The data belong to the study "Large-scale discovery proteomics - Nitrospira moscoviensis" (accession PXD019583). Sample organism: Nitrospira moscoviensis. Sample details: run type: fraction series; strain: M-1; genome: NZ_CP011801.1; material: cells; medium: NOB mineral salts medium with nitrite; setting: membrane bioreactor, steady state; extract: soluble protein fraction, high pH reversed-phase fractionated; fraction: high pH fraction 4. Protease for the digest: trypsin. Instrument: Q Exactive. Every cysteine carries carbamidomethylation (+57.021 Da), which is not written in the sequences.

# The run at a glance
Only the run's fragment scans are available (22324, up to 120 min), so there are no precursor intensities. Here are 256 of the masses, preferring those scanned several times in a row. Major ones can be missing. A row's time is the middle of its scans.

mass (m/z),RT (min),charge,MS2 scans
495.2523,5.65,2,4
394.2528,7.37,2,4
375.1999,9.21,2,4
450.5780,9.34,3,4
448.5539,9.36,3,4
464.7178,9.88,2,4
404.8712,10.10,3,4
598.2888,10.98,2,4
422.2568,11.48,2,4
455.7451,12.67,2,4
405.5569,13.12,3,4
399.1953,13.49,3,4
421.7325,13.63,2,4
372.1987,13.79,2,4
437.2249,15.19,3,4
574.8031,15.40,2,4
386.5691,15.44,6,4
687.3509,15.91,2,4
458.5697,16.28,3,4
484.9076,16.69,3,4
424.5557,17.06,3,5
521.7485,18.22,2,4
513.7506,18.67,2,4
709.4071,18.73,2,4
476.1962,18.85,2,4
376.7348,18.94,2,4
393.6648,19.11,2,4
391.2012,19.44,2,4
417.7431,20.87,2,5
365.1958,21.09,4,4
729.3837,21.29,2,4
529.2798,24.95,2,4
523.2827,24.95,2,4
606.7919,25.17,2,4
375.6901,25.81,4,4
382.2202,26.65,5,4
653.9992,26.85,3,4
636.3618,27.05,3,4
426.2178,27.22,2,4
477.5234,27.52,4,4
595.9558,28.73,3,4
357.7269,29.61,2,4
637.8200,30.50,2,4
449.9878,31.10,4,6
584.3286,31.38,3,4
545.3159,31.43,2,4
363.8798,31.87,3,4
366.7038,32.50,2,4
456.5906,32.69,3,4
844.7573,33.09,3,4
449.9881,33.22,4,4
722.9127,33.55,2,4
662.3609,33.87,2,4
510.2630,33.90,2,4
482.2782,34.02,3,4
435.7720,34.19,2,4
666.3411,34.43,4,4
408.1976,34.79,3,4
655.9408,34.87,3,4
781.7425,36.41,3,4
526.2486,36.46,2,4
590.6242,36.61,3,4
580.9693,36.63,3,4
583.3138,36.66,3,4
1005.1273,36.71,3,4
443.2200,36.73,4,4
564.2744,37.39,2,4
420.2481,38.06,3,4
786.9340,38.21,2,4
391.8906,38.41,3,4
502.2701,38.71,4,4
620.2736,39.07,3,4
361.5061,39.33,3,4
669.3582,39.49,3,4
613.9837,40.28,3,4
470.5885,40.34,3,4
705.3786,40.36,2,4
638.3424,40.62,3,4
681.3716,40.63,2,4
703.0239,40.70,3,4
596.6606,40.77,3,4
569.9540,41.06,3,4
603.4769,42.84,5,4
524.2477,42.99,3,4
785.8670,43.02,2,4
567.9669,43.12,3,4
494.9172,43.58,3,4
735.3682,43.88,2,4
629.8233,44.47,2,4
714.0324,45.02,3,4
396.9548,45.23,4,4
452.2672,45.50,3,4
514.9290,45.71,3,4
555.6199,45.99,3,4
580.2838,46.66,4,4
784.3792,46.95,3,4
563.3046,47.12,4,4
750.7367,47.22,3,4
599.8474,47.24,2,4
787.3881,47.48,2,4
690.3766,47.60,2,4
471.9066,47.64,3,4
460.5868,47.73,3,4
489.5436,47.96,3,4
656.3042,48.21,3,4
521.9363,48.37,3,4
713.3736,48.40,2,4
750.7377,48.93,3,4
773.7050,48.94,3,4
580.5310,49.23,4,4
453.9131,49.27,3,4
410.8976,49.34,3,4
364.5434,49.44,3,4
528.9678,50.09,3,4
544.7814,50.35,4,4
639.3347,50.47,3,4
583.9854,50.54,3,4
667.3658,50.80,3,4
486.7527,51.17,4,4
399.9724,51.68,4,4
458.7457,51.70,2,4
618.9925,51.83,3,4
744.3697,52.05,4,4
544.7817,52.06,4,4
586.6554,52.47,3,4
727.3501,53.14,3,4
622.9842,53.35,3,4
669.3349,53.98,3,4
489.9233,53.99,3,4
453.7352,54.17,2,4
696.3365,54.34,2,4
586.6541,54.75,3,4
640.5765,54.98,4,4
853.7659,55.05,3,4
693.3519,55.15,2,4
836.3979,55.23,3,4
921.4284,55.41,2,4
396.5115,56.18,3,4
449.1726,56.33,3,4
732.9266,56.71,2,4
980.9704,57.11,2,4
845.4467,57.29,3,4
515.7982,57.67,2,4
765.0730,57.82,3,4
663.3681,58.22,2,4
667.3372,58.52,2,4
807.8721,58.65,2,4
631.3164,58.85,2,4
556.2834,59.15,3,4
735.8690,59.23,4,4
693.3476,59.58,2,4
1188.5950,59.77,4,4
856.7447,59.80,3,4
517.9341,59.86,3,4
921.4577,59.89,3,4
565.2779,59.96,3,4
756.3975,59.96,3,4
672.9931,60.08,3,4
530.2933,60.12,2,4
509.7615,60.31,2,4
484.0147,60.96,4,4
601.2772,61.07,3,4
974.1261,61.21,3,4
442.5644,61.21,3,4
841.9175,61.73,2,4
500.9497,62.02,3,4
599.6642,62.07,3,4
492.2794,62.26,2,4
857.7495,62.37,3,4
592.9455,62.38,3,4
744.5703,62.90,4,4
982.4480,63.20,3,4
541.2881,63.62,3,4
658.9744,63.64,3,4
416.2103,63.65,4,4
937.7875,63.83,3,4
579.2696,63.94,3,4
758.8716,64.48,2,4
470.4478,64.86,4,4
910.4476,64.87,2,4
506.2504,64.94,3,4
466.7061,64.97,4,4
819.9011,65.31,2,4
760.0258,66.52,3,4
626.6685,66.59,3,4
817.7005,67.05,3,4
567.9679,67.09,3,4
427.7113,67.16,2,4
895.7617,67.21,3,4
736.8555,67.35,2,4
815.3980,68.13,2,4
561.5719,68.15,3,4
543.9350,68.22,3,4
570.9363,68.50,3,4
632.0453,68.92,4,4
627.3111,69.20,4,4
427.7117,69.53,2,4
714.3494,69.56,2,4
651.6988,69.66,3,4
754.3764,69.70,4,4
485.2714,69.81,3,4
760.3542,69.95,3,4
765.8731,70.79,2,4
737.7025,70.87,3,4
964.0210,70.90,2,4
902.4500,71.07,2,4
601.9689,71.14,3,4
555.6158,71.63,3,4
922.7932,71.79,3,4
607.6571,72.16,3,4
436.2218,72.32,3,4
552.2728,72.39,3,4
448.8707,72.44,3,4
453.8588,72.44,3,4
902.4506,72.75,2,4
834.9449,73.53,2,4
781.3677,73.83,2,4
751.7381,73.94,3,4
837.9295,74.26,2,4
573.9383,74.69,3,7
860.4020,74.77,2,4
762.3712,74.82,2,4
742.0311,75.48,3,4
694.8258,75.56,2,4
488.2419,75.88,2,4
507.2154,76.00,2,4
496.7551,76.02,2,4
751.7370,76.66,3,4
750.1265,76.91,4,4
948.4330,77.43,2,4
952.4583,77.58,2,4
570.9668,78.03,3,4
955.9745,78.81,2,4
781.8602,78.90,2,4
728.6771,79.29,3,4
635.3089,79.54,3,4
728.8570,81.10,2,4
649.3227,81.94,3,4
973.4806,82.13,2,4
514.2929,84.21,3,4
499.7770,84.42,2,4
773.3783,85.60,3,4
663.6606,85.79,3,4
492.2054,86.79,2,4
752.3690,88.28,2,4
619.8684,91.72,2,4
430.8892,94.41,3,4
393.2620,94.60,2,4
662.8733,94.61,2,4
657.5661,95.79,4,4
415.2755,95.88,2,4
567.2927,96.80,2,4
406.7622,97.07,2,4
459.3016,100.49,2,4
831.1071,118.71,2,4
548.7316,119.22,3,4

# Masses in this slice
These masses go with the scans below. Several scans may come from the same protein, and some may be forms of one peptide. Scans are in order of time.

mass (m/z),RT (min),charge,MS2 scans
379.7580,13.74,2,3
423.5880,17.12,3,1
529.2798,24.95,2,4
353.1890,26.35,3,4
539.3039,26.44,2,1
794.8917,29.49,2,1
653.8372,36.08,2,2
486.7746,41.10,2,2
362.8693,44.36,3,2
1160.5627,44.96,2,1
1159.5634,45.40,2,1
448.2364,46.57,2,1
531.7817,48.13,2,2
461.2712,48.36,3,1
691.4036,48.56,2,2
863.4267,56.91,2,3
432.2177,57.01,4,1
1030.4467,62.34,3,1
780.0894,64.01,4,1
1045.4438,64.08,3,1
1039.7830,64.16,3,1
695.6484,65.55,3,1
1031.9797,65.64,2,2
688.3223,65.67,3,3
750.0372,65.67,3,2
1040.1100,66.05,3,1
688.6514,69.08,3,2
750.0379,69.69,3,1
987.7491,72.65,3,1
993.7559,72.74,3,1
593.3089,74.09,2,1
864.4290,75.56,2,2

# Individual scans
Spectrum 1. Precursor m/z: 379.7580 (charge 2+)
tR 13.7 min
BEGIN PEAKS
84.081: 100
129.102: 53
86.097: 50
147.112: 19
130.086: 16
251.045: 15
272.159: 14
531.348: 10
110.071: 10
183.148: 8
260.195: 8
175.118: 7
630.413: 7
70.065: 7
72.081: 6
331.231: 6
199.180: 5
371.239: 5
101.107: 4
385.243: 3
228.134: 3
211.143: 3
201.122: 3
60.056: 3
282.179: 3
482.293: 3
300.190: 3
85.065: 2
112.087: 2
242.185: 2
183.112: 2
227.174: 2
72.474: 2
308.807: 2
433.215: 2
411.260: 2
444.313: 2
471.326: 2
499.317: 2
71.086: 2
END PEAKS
Top candidate: KVSLALK [99%]
Annotation:
imm. K-NH3: 84.081
y1-H2O: 129.102
imm. L/I: 86.097
y1: 147.112
y1-NH3: 130.086
int(SLA): 272.159
y5: 531.348
y2: 260.195
y6: 630.413
imm. V: 72.081
y3: 331.231
precursor-NH3++: 371.239
a1: 101.107
int(SLAL): 385.243
b2-NH3: 211.143
int(VSL-H2O): 282.179
b5-NH3: 482.293
int(VSL): 300.190
y2-H2O: 242.185
b4-NH3: 411.260
y4: 444.313
a5: 471.326
b5: 499.317

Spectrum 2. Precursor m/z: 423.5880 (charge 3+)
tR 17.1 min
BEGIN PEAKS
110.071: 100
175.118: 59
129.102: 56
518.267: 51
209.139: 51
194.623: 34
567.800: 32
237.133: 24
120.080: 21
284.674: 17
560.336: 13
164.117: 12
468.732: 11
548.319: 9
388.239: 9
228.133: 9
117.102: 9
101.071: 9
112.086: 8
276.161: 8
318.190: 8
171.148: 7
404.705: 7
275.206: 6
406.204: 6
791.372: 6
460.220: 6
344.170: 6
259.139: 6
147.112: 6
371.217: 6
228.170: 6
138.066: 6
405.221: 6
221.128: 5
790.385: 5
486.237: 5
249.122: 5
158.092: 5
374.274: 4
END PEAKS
Top candidate: PKQELLGEVKK [90%]
Annotation:
y1-H2O: 129.102
y5: 560.336
imm. Q: 101.071
y2: 275.206
y1: 147.112
y3: 374.274

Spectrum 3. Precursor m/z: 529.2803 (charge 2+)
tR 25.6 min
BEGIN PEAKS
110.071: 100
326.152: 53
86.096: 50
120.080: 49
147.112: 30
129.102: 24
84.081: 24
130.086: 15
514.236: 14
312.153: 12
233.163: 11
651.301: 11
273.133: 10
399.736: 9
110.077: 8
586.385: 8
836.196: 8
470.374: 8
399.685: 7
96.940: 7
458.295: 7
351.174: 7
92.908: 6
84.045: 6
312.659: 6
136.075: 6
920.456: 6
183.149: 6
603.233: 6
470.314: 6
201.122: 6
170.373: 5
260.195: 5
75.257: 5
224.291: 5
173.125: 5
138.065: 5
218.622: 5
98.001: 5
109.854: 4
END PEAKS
Top candidate: HYNVHFIK [95%]
Annotation:
imm. H: 110.071
b5++: 326.152
imm. L/I: 86.096
imm. F: 120.080
y1: 147.112
y1-H2O: 129.102
imm. K-NH3: 84.081
y1-NH3: 130.086
b4: 514.236
b5: 651.301
a2: 273.133
b6++: 399.685
int(NVH): 351.174
imm. Y: 136.075
y2: 260.195

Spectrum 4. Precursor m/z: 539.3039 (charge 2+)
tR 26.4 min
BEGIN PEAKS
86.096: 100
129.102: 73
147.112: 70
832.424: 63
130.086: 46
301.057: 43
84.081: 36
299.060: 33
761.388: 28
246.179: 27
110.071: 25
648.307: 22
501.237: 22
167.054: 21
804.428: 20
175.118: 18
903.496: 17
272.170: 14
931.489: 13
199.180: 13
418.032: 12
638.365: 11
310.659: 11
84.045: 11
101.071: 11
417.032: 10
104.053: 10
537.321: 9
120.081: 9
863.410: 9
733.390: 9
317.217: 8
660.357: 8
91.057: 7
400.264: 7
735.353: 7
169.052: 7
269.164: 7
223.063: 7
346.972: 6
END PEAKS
Top candidate: TRQDFLAVK [99%]
Annotation:
imm. L/I: 86.096
y1-H2O: 129.102
y1: 147.112
b7: 832.424
y1-NH3: 130.086
imm. K-NH3: 84.081
b6: 761.388
y2: 246.179
b5: 648.307
b4: 501.237
a7: 804.428
a8: 903.496
b8: 931.489
imm. Q-NH3: 84.045
imm. Q: 101.071
imm. F: 120.081
a6: 733.390
y3: 317.217
Probably mixed in: RYVAMGGQITHKPR, charge 3, m/z 538.62; its peaks: y1 175.118, y2 272.170, y3 400.264, y4 537.321, y5 638.365, b7 735.353, b8 863.410

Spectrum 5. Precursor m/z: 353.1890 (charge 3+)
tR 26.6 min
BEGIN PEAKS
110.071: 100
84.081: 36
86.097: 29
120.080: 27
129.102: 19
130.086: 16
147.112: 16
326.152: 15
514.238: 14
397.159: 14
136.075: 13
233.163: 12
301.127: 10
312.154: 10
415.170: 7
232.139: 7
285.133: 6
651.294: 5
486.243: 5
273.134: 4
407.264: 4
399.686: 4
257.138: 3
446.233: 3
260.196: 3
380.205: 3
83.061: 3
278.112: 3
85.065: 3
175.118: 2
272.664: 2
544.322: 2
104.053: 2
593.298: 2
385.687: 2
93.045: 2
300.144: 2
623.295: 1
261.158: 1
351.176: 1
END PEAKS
The same neutral mass as scan 3, at another charge. Recurring here: scan 3's b4, b5, b5++, b6++, y1 and y2.
Top candidate: HYNVHFIK [99%]
Annotation:
imm. H: 110.071
imm. K-NH3: 84.081
imm. L/I: 86.097
imm. F: 120.080
y1-H2O: 129.102
y1-NH3: 130.086
y1: 147.112
b5++: 326.152
b4: 514.238
b3-H2O: 397.159
imm. Y: 136.075
int(FI-CO): 233.163
b2: 301.127
b3: 415.170
int(HF): 285.133
b5: 651.294
a4: 486.243
a2: 273.134
y3: 407.264
b6++: 399.686
int(HF-CO): 257.138
y2: 260.196
int(YN): 278.112
y4++: 272.664
y4: 544.322
int(FI): 261.158
int(NVH): 351.176

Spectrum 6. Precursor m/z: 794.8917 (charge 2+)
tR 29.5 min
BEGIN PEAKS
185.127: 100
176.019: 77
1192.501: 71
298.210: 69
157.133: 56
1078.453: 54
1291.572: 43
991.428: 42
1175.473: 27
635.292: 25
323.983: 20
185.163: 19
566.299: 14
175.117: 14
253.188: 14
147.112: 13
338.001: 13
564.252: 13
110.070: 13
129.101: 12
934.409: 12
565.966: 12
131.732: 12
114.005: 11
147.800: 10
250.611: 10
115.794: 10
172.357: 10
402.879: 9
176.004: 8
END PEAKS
Top candidate: AIIVNSGNANACTGAR [99%]
Annotation:
b2: 185.127
y12: 1192.501
b3: 298.210
a2: 157.133
y11: 1078.453
y13: 1291.572
y10: 991.428
y12-NH3: 1175.473
y6: 635.292
y1: 175.117
y5: 564.252
y9: 934.409

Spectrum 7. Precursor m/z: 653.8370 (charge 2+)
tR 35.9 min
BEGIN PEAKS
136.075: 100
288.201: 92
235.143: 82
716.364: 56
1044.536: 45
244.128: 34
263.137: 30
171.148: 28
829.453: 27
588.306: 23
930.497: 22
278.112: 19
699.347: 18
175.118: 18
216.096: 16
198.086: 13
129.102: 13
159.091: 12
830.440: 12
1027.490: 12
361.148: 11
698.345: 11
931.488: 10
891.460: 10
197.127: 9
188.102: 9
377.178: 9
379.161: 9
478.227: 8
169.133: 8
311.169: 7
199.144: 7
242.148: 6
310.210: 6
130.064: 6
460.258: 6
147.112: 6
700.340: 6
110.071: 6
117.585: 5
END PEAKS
Top candidate: VYNTIQQGDLR [99%]
Annotation:
imm. Y: 136.075
y2: 288.201
a2: 235.143
y6: 716.364
y9: 1044.536
b2: 263.137
y7: 829.453
y5: 588.306
y8: 930.497
int(YN): 278.112
y1: 175.118
int(NT): 216.096
int(NT-H2O): 198.086
int(YNT-H2O): 361.148
int(NT-CO): 188.102
b3: 377.178
int(YNT): 379.161
b4: 478.227
int(IQ): 242.148

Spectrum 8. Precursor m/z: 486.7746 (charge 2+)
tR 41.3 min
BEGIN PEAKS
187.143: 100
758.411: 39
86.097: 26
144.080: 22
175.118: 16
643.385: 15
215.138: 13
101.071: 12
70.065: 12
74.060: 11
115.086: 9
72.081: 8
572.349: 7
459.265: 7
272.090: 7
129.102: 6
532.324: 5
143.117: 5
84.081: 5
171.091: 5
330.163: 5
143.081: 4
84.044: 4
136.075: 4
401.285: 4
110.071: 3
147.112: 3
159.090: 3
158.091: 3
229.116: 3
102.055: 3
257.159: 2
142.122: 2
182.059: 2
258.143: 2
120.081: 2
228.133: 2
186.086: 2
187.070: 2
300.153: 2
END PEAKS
Top candidate: TLDALNAVR [99%]
Annotation:
a2: 187.143
y7: 758.411
imm. L/I: 86.097
y1: 175.118
y6: 643.385
b2: 215.138
a1: 74.060
imm. V: 72.081
y5: 572.349
y4: 459.265
b3: 330.163
y1-NH3: 158.091
int(LD): 229.116
y2-NH3: 257.159
int(LN): 228.133
int(NA): 186.086
int(DA): 187.070
int(LDA): 300.153

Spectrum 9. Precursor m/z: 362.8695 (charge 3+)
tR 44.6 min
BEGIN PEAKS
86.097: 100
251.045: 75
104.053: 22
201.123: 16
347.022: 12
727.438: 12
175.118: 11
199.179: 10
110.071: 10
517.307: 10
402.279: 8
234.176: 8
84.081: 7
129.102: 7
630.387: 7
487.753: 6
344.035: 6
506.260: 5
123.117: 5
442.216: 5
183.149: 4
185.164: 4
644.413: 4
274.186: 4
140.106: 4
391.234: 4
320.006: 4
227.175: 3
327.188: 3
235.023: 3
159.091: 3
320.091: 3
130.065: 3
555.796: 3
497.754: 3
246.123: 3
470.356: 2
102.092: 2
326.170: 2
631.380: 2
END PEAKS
Top candidate: MDLPLDKVR [99%]
Annotation:
imm. L/I: 86.097
imm. M: 104.053
y6: 727.438
y1: 175.118
y4: 517.307
y3: 402.279
imm. K-NH3: 84.081
y5: 630.387
y2: 274.186
int(DLP): 326.170

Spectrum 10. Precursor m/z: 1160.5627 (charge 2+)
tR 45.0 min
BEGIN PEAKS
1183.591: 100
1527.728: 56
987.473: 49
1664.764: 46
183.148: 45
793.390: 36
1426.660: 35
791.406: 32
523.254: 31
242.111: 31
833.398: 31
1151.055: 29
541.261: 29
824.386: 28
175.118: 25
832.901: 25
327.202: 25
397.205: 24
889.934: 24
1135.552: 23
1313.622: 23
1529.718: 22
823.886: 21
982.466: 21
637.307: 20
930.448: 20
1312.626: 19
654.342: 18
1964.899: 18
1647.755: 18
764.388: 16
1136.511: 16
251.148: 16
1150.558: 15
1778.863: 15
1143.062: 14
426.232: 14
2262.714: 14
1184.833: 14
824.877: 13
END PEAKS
Top candidate: SGPIADIHTNEPVGHGVNNSFR picked at isotope +2 [99%]
Annotation:
y11: 1183.591
y14: 1527.728
y9: 987.473
y15: 1664.764
y7: 793.390
y13: 1426.660
b8: 791.406
y4: 523.254
b3: 242.111
y15++ 13C: 833.398
precursor-NH3++: 1151.055
b6: 541.261
y15-NH3++: 824.386
y1: 175.118
y15++: 832.901
int(PIAD): 397.205
b18-NH3++: 889.934
b11: 1135.552
b13-H2O: 1313.622
y15-H2O++: 823.886
y18++: 982.466
y5: 637.307
y8: 930.448
y12: 1312.626
b7: 654.342
y15-NH3: 1647.755
int(IH): 251.148
precursor-H2O++: 1150.558
b18-NH3: 1778.863
b5: 426.232

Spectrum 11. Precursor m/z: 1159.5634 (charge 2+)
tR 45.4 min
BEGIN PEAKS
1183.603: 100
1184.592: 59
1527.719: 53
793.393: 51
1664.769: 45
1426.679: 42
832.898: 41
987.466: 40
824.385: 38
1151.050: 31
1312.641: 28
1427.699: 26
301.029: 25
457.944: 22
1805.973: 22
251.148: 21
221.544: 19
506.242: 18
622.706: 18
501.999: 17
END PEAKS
Top candidate: SGPIADIHTNEPVGHGVNNSFR [90%]
Annotation:
y11: 1183.603
y14: 1527.719
y7: 793.393
y15: 1664.769
y13: 1426.679
y15++: 832.898
y9: 987.466
y15-NH3++: 824.385
precursor-NH3++: 1151.050
y12: 1312.641
int(IH): 251.148
y4-NH3: 506.242

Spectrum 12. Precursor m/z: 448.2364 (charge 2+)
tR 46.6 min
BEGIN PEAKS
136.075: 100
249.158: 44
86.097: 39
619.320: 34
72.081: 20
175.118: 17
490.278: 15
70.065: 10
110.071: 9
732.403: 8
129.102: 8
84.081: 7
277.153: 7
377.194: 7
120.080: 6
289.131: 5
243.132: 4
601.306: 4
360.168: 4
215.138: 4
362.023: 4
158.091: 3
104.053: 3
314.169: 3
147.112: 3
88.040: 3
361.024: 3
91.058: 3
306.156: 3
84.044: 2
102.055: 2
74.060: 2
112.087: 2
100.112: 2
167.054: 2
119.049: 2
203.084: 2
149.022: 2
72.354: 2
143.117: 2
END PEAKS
Top candidate: YLELAMR [99%]
Annotation:
imm. Y: 136.075
a2: 249.158
imm. L/I: 86.097
y5: 619.320
y1: 175.118
y4: 490.278
y6: 732.403
b2: 277.153
y3: 377.194
y2-NH3: 289.131
int(LE): 243.132
y5-H2O: 601.306
y3-NH3: 360.168
int(LE-CO): 215.138
y1-NH3: 158.091
imm. M: 104.053
int(ELA): 314.169
y2: 306.156
imm. E-H2O: 84.044
imm. E: 102.055
imm. R-NH3: 112.087
int(AM): 203.084

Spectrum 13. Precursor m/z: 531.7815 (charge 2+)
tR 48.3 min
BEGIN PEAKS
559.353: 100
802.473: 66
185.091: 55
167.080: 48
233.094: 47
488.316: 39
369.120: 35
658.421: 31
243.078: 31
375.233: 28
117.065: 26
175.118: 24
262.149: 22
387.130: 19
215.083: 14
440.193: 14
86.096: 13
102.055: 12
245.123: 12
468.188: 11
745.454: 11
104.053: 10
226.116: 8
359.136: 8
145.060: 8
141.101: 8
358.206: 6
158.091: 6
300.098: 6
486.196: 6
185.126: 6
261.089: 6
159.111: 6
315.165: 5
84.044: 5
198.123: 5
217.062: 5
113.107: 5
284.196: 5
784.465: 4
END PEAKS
Top candidate: EMGSVALLSR [99%]
Annotation:
y5: 559.353
y8: 802.473
a2: 233.094
y4: 488.316
y6: 658.421
b2-H2O: 243.078
y3: 375.233
int(GS-CO): 117.065
y1: 175.118
y2: 262.149
b4-H2O: 387.130
imm. L/I: 86.096
a1: 102.055
y2-NH3: 245.123
y7: 745.454
imm. M: 104.053
int(GS): 145.060
y3-NH3: 358.206
y1-NH3: 158.091
b3-H2O: 300.098
b5-H2O: 486.196
int(AL): 185.126
b2: 261.089
int(GSVA): 315.165
imm. E-H2O: 84.044
int(VAL): 284.196
y8-H2O: 784.465

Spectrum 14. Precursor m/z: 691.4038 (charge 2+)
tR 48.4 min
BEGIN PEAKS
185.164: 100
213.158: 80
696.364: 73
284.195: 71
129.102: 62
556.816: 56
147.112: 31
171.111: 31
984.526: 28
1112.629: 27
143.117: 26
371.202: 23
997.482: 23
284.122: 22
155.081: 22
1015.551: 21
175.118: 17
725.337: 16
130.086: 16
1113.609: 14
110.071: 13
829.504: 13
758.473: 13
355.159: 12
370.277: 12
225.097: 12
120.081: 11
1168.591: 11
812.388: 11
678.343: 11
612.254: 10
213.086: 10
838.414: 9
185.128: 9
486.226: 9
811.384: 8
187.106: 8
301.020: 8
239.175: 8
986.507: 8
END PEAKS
Top candidate: IGVPGEAGAELLKK [90%]
Annotation:
y1-H2O: 129.102
y11++: 556.816
y1: 147.112
b2: 171.111
y11: 1112.629
a2: 143.117
int(PGE): 284.122
y1-NH3: 130.086
y8: 829.504
y7: 758.473
int(PGEA): 355.159
y3-H2O: 370.277
Probably mixed in: VIAVSVDPLDSHK, charge 2, m/z 690.38; its peaks: b2 213.158, b3 284.195, y3 371.202, y4 486.226, y6 696.364, y7 811.384, y9 997.482

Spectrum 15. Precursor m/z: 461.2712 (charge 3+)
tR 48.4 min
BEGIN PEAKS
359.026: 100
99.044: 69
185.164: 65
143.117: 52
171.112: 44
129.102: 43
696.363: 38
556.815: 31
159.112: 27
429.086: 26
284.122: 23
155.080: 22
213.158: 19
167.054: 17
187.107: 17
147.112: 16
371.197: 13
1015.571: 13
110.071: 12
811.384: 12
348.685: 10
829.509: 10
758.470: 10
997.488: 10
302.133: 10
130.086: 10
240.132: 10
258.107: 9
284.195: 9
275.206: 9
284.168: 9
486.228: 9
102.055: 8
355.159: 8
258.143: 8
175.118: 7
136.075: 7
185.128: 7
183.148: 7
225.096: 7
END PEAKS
Same neutral mass as scan 14, at another charge and at about the same time. Shared peaks include that scan's b2, y1, y7, y8 and y11++.
Top candidate: IGVPGEAGAELLKK [99%]
Annotation:
a2: 143.117
b2: 171.112
y1-H2O: 129.102
y11++: 556.815
int(PGE): 284.122
y1: 147.112
y10: 1015.571
y8: 829.509
y7: 758.470
y1-NH3: 130.086
int(GEA): 258.107
y2: 275.206
imm. E: 102.055
int(PGEA): 355.159
Probably mixed in: VIAVSVDPLDSHK, charge 3, m/z 460.59; its peaks: b2 213.158, y2 284.168, b3 284.195, y4 486.228, y6 696.363, y7 811.384, y9 997.488

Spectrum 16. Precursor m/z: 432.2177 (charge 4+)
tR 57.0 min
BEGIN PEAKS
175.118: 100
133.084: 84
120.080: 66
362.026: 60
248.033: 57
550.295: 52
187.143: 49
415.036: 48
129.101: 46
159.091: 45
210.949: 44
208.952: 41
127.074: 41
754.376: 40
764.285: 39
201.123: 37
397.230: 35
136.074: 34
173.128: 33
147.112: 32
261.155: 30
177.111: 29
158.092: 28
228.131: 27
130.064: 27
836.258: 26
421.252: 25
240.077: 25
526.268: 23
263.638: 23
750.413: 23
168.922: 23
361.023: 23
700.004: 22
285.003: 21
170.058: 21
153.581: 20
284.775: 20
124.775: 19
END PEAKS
Top candidate: NDHPANDIVTVEFVR [90%]
Annotation:
y1: 175.118
imm. F: 120.080
y4: 550.295
b7: 764.285
y1-NH3: 158.092
y3: 421.252
y6: 750.413

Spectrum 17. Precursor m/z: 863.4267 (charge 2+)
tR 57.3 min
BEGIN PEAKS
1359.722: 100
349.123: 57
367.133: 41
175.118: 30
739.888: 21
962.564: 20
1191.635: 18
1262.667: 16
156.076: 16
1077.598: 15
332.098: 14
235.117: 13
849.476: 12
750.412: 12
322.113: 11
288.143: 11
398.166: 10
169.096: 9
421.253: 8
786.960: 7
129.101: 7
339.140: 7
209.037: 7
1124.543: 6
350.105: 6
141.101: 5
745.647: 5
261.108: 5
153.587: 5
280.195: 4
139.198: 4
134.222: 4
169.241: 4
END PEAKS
Same neutral mass as scan 16, at another charge and at about the same time. Recurring here: scan 16's y1, y3 and y6.
Top candidate: NDHPANDIVTVEFVR [99%]
Annotation:
y12: 1359.722
b3-H2O: 349.123
b3: 367.133
y1: 175.118
y13-H2O++: 739.888
y8: 962.564
y10: 1191.635
y11: 1262.667
y9: 1077.598
int(HP): 235.117
y7: 849.476
y6: 750.412
int(PAND): 398.166
int(PA): 169.096
y3: 421.253
a3: 339.140
b3-NH3: 350.105
int(PA-CO): 141.101

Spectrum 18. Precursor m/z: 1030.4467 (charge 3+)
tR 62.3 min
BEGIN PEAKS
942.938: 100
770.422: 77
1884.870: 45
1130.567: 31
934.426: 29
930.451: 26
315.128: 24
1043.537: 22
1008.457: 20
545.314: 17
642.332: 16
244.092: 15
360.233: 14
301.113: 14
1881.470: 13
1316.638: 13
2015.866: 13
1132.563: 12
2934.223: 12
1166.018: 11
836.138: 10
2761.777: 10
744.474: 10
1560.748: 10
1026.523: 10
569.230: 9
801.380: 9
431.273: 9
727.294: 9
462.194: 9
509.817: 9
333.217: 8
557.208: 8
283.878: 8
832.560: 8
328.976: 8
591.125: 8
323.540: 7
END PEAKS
Top candidate: NADGSESVDQAMPGENGNWSLCPQNAGRK [90%]
Annotation:
y17++: 942.938
y7: 770.422
y17: 1884.870
y10: 1130.567
y17-NH3++: 934.426
y8: 930.451
int(DQA): 315.128
y9: 1043.537
y18++: 1008.457
y5: 545.314
int(DQ): 244.092
y3: 360.233
b3: 301.113
y11: 1316.638
int(PGENGN): 569.230
y14++: 801.380
y4: 431.273

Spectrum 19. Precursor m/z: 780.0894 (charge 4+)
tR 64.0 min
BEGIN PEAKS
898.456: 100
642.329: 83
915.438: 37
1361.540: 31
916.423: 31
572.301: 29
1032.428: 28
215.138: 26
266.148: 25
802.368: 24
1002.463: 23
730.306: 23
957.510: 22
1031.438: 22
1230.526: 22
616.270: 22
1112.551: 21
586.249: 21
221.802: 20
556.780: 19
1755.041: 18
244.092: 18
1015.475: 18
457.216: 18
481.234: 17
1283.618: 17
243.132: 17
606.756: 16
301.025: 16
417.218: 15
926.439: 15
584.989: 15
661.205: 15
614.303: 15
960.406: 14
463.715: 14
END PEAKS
Top candidate: RNADGSESVDQAMPGENGNWSLCPQNAGR [90%]
Annotation:
y6: 642.329
y8: 915.438
b9: 916.423
y7: 802.368
y9: 1002.463
b7: 730.306
b10: 1031.438
b12: 1230.526
int(ADG): 244.092
b4: 457.216
b12-H2O++: 606.756
y4: 417.218

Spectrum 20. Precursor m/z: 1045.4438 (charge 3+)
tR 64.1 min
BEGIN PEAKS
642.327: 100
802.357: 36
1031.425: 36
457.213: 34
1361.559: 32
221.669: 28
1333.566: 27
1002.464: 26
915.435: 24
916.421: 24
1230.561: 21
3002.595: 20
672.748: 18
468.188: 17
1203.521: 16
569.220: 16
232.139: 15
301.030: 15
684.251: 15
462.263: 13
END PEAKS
Top candidate: RNADGSESVDQAM[+15.9949]PGEN[+0.9840]GNWSLCPQNAGR [50%]; else RNADGSESVDQAMPGENGNW[+15.9949]SLCPQNAGR picked at isotope +1 [15%]; else RNADGSESVDQAMP[+15.9949]GENGNWSLCPQNAGR picked at isotope +1 [10%]; else RNADGSESVDQAM[+15.9949]PGENGN[+0.9840]WSLCPQNAGR [5%]
Annotation for the first candidate:
y6: 642.327
y7: 802.357
b10: 1031.425
b4: 457.213
y9: 1002.464
y8: 915.435
b9: 916.421
y2: 232.139

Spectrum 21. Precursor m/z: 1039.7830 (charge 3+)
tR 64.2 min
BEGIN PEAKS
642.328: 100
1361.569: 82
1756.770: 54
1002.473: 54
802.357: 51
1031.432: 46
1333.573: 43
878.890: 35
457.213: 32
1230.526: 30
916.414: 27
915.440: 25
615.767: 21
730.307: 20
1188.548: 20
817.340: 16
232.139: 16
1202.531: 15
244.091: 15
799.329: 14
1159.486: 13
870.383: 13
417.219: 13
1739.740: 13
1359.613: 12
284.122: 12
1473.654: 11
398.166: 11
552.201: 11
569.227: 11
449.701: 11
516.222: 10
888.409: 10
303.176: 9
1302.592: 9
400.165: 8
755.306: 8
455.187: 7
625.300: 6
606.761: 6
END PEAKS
Same neutral mass as scan 19, at another charge and at about the same time. Shared peaks include scan 19's b9, b10, b12, y4, y6, y7, y8 and y9.
Top candidate: RNADGSESVDQAMPGENGNWSLCPQNAGR [99%]
Annotation:
y6: 642.328
b13: 1361.569
y16: 1756.770
y9: 1002.473
y7: 802.357
b10: 1031.432
a13: 1333.573
y16++: 878.890
b4: 457.213
b12: 1230.526
b9: 916.414
y8: 915.440
b12++: 615.767
b7: 730.307
y10: 1188.548
b8: 817.340
y2: 232.139
a12: 1202.531
int(DQ): 244.091
b8-H2O: 799.329
b11: 1159.486
y16-NH3++: 870.383
y4: 417.219
y16-NH3: 1739.740
y12: 1359.613
int(PGE): 284.122
y13: 1473.654
int(PGEN): 398.166
int(PGENGN): 569.227
b9-H2O++: 449.701
b10++: 516.222
a9: 888.409
y3: 303.176
y11: 1302.592
b8-H2O++: 400.165
int(PGENG): 455.187
y6-NH3: 625.300
b12-H2O++: 606.761

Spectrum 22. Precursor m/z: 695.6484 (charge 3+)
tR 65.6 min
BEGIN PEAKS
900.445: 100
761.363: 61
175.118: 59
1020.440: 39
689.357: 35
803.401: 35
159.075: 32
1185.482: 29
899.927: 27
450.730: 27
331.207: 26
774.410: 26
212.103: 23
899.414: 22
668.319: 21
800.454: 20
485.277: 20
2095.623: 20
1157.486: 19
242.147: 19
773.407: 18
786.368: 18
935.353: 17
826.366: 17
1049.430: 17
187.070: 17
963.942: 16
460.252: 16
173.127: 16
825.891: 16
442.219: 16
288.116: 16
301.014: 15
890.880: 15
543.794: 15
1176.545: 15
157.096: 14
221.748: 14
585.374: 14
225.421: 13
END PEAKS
Top candidate: not identified

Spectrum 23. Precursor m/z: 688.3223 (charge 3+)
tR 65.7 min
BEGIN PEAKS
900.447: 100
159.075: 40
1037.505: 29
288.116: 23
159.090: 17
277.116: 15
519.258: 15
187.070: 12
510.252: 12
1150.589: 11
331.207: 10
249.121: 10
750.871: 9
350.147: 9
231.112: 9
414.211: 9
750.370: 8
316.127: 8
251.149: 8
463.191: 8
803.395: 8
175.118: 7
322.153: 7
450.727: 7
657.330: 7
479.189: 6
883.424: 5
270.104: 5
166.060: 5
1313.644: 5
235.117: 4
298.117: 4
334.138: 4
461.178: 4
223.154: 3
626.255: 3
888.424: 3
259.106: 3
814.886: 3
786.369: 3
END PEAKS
Top candidate: TGEFEWYIHPNTQEGVR [99%]
Annotation:
y8: 900.447
b2: 159.075
y9: 1037.505
b3: 288.116
imm. W: 159.090
int(EF): 277.116
y9++: 519.258
int(GE): 187.070
y9-H2O++: 510.252
y10: 1150.589
y3: 331.207
int(EF-CO): 249.121
y12++ 13C: 750.871
int(WY): 350.147
int(YIH): 414.211
y12++: 750.370
int(EW): 316.127
int(IH): 251.149
int(FEW): 463.191
y7: 803.395
y1: 175.118
int(WY-CO): 322.153
y8++: 450.727
y11++: 657.330
int(EWY): 479.189
y8-NH3: 883.424
b3-H2O: 270.104
y11: 1313.644
int(HP): 235.117
int(EW-H2O): 298.117
int(GEF): 334.138
int(EWY-H2O): 461.178
int(IH-CO): 223.154
int(FEWY): 626.255
y14++: 888.424
int(EF-H2O): 259.106
y13++: 814.886
y7-NH3: 786.369

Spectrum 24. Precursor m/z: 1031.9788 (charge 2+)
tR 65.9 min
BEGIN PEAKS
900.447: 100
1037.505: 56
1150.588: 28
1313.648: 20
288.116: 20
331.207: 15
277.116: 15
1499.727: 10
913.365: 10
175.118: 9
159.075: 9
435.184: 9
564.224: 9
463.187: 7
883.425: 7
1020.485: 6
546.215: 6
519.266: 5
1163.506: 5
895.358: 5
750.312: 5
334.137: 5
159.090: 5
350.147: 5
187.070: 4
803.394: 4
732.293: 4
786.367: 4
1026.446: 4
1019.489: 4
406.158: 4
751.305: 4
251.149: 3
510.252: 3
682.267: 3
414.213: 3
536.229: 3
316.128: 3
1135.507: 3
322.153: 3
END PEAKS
The same neutral mass as scan 23, at another charge and at about the same time. Recurring here: that scan's b3, y1, y3, y7, y8, y9, y10 and y11.
Top candidate: TGEFEWYIHPNTQEGVR [99%]
Annotation:
y8: 900.447
y9: 1037.505
y10: 1150.588
y11: 1313.648
b3: 288.116
y3: 331.207
int(EF): 277.116
y12: 1499.727
b7: 913.365
y1: 175.118
b2: 159.075
b4: 435.184
b5: 564.224
y8-NH3: 883.425
y9-NH3: 1020.485
b5-H2O: 546.215
b9: 1163.506
b7-H2O: 895.358
int(GEF): 334.137
imm. W: 159.090
int(WY): 350.147
int(GE): 187.070
y7: 803.394
b6-H2O: 732.293
y7-NH3: 786.367
b8: 1026.446
y9-H2O: 1019.489
int(EFE): 406.158
int(IH): 251.149
y9-H2O++: 510.252
int(YIH): 414.213
a5: 536.229
int(EW): 316.128
a9: 1135.507
int(WY-CO): 322.153

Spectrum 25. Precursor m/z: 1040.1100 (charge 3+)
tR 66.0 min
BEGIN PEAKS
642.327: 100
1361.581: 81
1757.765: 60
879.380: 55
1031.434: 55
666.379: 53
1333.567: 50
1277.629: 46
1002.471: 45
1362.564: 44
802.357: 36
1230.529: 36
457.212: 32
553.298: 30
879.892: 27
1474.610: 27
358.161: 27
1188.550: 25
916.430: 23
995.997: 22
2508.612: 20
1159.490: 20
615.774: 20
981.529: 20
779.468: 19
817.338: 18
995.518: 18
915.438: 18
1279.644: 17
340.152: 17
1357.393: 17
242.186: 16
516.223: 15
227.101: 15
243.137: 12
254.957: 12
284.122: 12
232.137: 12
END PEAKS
Top candidate: RNADGSESVDQAMPGEN[+0.9840]GNWSLCPQNAGR [30%]; else RNADGSESVDQAMPGENGN[+0.9840]WSLCPQNAGR [5%]
The fragments leave the site open.
Annotation for the first candidate:
y6: 642.327
b13: 1361.581
y16: 1757.765
y16++: 879.380
b10: 1031.434
a13: 1333.567
y9: 1002.471
y7: 802.357
b12: 1230.529
b4: 457.212
y10: 1188.550
b11: 1159.490
b12++: 615.774
b8: 817.338
y8: 915.438
b10++: 516.223
int(PGE): 284.122
y2: 232.137

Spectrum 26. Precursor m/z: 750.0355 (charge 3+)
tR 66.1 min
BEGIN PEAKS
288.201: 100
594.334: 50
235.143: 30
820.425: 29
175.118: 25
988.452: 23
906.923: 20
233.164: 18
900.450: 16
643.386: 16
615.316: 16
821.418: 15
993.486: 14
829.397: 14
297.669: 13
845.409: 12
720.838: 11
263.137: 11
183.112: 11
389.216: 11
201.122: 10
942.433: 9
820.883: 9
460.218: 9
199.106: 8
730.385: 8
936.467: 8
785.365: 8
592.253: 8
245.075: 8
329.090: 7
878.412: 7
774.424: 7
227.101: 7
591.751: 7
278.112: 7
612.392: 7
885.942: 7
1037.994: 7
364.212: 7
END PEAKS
Against scan 7, the neutral mass is about 941.43 Da heavier. The peaks in common include that scan's b2, y1 and y2.
Top candidate: VYNTIQQGDLRN[+0.9840]DVMPDLR [95%]
Annotation:
y2: 288.201
a2: 235.143
y1: 175.118
y10++: 615.316
y17++: 993.486
y14++: 829.397
y7: 845.409
b2: 263.137
y8-H2O: 942.433
y14-NH3++: 820.883
b4-H2O: 460.218
y6: 730.385
y16++: 936.467
int(YN): 278.112
y15++: 885.942

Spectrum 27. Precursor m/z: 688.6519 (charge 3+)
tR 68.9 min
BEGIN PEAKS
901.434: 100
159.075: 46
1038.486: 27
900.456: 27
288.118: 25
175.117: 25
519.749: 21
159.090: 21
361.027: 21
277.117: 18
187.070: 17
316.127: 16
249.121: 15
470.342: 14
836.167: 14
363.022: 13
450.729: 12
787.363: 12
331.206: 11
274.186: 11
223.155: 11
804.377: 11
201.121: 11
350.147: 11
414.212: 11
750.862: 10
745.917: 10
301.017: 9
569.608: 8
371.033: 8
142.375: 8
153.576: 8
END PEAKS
Against scan 23, this peptide measures about 0.99 Da heavier. Shared peaks include that scan's b2, b3, y1 and y3. Shifted by that mass, divided by the ion's charge: that scan's y7 to 804.377, y8 to 901.434, y9 to 1038.486, y9++ to 519.749, y12++ to 750.862.
Top candidate: TGEFEWYIHPN[+0.9840]TQEGVR [70%]; else TGEFEWYIHPNTQ[+0.9840]EGVR [25%]
The fragments leave the site open.
Annotation for the first candidate:
y8: 901.434
b2: 159.075
y9: 1038.486
b3: 288.118
y1: 175.117
y9++: 519.749
imm. W: 159.090
int(EF): 277.117
int(GE): 187.070
int(EW): 316.127
int(EF-CO): 249.121
y3: 331.206
y2: 274.186
y7: 804.377
int(WY): 350.147
int(YIH): 414.212
y12++: 750.862

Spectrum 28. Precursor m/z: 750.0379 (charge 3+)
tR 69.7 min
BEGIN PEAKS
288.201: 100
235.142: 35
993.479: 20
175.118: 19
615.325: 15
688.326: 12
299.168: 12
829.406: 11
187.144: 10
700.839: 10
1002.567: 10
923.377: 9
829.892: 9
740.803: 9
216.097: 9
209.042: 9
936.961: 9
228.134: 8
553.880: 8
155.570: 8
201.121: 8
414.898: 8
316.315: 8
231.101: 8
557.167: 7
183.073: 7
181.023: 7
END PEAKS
Same precursor as scan 26, but 4 min later. Recurring here: that scan's y1, y2, y10++, y14++ and y17++.
Top candidate: VYNTIQQGDLRN[+0.9840]DVMPDLR [55%]; else VYN[+0.9840]TIQQGDLRNDVMPDLR [5%]; else VYNTIQQ[+0.9840]GDLRNDVMPDLR [5%]
The fragments leave the site open.
Annotation for the first candidate:
y2: 288.201
a2: 235.142
y17++: 993.479
y1: 175.118
y10++: 615.325
y14++: 829.406
int(NT): 216.097

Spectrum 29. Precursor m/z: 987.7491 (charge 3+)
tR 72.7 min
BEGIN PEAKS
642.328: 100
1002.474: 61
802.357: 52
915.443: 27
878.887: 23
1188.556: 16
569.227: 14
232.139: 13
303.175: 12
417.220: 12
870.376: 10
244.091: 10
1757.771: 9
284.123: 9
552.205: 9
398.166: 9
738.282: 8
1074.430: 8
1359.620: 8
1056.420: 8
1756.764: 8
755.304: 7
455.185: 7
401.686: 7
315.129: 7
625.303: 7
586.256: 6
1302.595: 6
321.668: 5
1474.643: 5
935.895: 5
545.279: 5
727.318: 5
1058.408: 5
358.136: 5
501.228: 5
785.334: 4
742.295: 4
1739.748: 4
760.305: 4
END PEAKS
Relative to scan 18, the neutral mass is about 128.09 Da lighter. Moved by the same mass: that scan's y3 to 232.139 (y2 here), y4 to 303.175 (y3 here), y5 to 417.220 (y4 here), y7 to 642.328 (y6 here), y8 to 802.357 (y7 here).
Top candidate: NADGSESVDQAMPGENGNWSLCPQNAGR [99%]
Annotation:
y6: 642.328
y9: 1002.474
y7: 802.357
y8: 915.443
y16++: 878.887
y10: 1188.556
int(PGENGN): 569.227
y2: 232.139
y3: 303.175
y4: 417.220
y16-NH3++: 870.376
int(DQ): 244.091
y16 13C: 1757.771
int(PGE): 284.123
int(PGEN): 398.166
b11: 1074.430
y12: 1359.620
b11-H2O: 1056.420
y16: 1756.764
int(PGENG): 455.185
y7++: 401.686
int(DQA): 315.129
y6-NH3: 625.303
y11: 1302.595
y6++: 321.668
y17-NH3++: 935.895
y5: 545.279
b4: 358.136
y7-NH3: 785.334
b8-H2O: 742.295
y16-NH3: 1739.748
b8: 760.305

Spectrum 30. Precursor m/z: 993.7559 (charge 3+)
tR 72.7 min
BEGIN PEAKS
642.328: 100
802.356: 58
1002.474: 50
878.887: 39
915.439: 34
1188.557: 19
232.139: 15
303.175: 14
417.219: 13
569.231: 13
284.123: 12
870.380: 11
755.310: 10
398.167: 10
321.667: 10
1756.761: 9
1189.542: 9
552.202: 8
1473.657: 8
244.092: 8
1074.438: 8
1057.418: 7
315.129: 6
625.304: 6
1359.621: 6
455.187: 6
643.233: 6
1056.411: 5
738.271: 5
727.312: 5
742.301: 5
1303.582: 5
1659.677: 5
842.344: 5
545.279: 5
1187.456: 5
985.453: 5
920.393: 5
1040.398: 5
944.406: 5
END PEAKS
Top candidate: NADGSESVDQAM[+15.9949]PGENGNWSLCPQNAGR picked at isotope +2 [90%]
Annotation:
y6: 642.328
y7: 802.356
y9: 1002.474
y16++: 878.887
y8: 915.439
y10: 1188.557
y2: 232.139
y3: 303.175
y4: 417.219
int(PGENGN): 569.231
int(PGE): 284.123
y16-NH3++: 870.380
int(PGEN): 398.167
y6++: 321.667
y16: 1756.761
y13: 1473.657
int(DQ): 244.092
b11: 1074.438
b11-H2O 13C: 1057.418
int(DQA): 315.129
y6-NH3: 625.304
y12: 1359.621
int(PGENG): 455.187
b7-H2O: 643.233
b11-H2O: 1056.411
b8-H2O: 742.301
y5: 545.279
y9-NH3: 985.453

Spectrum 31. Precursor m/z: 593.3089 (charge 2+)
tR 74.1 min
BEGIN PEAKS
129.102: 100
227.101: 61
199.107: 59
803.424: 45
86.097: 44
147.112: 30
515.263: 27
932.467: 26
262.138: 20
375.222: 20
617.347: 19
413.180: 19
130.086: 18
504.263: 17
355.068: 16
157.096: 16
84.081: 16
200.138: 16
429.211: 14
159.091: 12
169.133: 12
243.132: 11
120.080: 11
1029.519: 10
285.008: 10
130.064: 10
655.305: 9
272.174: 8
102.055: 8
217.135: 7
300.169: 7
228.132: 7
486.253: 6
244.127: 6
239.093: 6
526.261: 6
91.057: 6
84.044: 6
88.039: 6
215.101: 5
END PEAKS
Top candidate: GVPEWLELDK [99%]
Annotation:
a2: 129.102
int(PE): 227.101
int(PE-CO): 199.107
y6: 803.424
imm. L/I: 86.097
y1: 147.112
y8++: 515.263
y7: 932.467
y2: 262.138
y3: 375.222
y5: 617.347
int(PEW): 413.180
y1-NH3: 130.086
y4: 504.263
b2: 157.096
imm. K-NH3: 84.081
int(EWL): 429.211
imm. W: 159.091
int(LE): 243.132
y8: 1029.519
int(PEWLE): 655.305
imm. E: 102.055
y5-H2O++: 300.169
y4-H2O: 486.253
y2-H2O: 244.127
int(PEWL): 526.261
imm. E-H2O: 84.044
imm. D: 88.039

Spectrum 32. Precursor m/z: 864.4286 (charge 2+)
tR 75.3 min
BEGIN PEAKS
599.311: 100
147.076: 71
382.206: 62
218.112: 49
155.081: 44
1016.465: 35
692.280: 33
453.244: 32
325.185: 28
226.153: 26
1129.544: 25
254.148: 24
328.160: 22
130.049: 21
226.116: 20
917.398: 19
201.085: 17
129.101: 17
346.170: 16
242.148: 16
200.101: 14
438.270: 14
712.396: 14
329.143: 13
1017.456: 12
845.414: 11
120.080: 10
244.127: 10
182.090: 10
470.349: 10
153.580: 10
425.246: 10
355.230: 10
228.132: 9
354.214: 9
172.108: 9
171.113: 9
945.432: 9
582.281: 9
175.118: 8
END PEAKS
Top candidate: DKEGFDPGAVIPGVQAQ [99%]
Annotation:
y6: 599.311
y1: 147.076
int(PGVQ): 382.206
y2: 218.112
int(PG): 155.081
b10: 1016.465
b6: 692.280
int(PGVQA): 453.244
int(PGAV): 325.185
b11: 1129.544
int(PGV): 254.148
y3-H2O: 328.160
y1-NH3: 130.049
b2-H2O: 226.116
b9: 917.398
y2-NH3: 201.085
y3: 346.170
y2-H2O: 200.101
int(PGAVI): 438.270
y7: 712.396
y3-NH3: 329.143
imm. F: 120.080
b2: 244.127
int(VQ): 228.132
int(AV): 171.113
y6-NH3: 582.281

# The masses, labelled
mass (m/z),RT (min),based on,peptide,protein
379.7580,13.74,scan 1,KVSLALK,rpoD
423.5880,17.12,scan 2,PKQELLGEVKK,rpoD
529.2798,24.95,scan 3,HYNVHFIK,Plastocyanin-like domain-containing protein (A0A0K2GHG0)
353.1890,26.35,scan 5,HYNVHFIK,Plastocyanin-like domain-containing protein (A0A0K2GHG0)
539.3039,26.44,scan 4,TRQDFLAVK,rpoD
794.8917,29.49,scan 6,AIIVNSGNANACTGAR,argJ
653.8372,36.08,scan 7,VYNTIQQGDLR,Plastocyanin-like domain-containing protein (A0A0K2GHG0)
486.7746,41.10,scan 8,TLDALNAVR,rpoD
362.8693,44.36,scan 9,MDLPLDKVR,rpoD
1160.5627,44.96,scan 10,SGPIADIHTNEPVGHGVNNSFR picked at isotope +2,Plastocyanin-like domain-containing protein (A0A0K2GHG0)
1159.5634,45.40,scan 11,SGPIADIHTNEPVGHGVNNSFR,Plastocyanin-like domain-containing protein (A0A0K2GHG0)
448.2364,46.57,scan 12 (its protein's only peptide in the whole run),YLELAMR,lysC (rests on one peptide)
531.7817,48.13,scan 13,EMGSVALLSR,rpoD
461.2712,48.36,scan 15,IGVPGEAGAELLKK,rpoD
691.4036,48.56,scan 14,IGVPGEAGAELLKK,rpoD
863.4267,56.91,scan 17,NDHPANDIVTVEFVR,Plastocyanin-like domain-containing protein (A0A0K2GHG0)
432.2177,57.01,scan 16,NDHPANDIVTVEFVR,Plastocyanin-like domain-containing protein (A0A0K2GHG0)
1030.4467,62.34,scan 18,NADGSESVDQAMPGENGNWSLCPQNAGRK,Plastocyanin-like domain-containing protein (A0A0K2GHG0)
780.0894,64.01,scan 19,RNADGSESVDQAMPGENGNWSLCPQNAGR,Plastocyanin-like domain-containing protein (A0A0K2GHG0)
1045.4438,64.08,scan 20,RNADGSESVDQAM[+15.9949]PGEN[+0.9840]GNWSLCPQNAGR (only a guess),"Plastocyanin-like domain-containing protein (A0A0K2GHG0), if the peptide is right"
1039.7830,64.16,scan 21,RNADGSESVDQAMPGENGNWSLCPQNAGR,Plastocyanin-like domain-containing protein (A0A0K2GHG0)
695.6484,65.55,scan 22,unassigned,-
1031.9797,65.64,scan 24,TGEFEWYIHPNTQEGVR,Plastocyanin-like domain-containing protein (A0A0K2GHG0)
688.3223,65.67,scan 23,TGEFEWYIHPNTQEGVR,Plastocyanin-like domain-containing protein (A0A0K2GHG0)
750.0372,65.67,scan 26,VYNTIQQGDLRN[+0.9840]DVMPDLR,Plastocyanin-like domain-containing protein (A0A0K2GHG0)
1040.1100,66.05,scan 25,RNADGSESVDQAMPGEN[+0.9840]GNWSLCPQNAGR (only a guess),"Plastocyanin-like domain-containing protein (A0A0K2GHG0), if the peptide is right"
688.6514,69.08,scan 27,TGEFEWYIHPN[+0.9840]TQEGVR (site uncertain),Plastocyanin-like domain-containing protein (A0A0K2GHG0)
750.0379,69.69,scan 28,VYNTIQQGDLRN[+0.9840]DVMPDLR (uncertain),"Plastocyanin-like domain-containing protein (A0A0K2GHG0), if the peptide is right"
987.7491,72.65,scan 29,NADGSESVDQAMPGENGNWSLCPQNAGR,Plastocyanin-like domain-containing protein (A0A0K2GHG0)
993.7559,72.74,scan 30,NADGSESVDQAM[+15.9949]PGENGNWSLCPQNAGR picked at isotope +2,Plastocyanin-like domain-containing protein (A0A0K2GHG0)
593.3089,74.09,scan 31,GVPEWLELDK,rpsD
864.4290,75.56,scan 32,DKEGFDPGAVIPGVQAQ,Plastocyanin-like domain-containing protein (A0A0K2GHG0)

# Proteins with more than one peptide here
- Scans 1, 2, 4, 8, 9, 13, 14 and 15: 7 peptides of RNA polymerase sigma factor SigA (rpoD, A0A0K2G9K6). These scans cover residues 2-12, 113-122, 198-213, 285-298, 302-310 and 478-486 of its 605 residues.
- Scans 3, 5, 7, 10, 11, 16, 17, 18, 19, 21, 23, 24, 26, 27, 29, 30 and 32: 10 peptides of Plastocyanin-like domain-containing protein (NITMOv2_3660, A0A0K2GHG0). These scans cover residues 185-201, 262-278, 532-550, 703-740, 918-932 and 984-1005 of its 1614 residues. Scans 20, 25 and 28 may belong here too.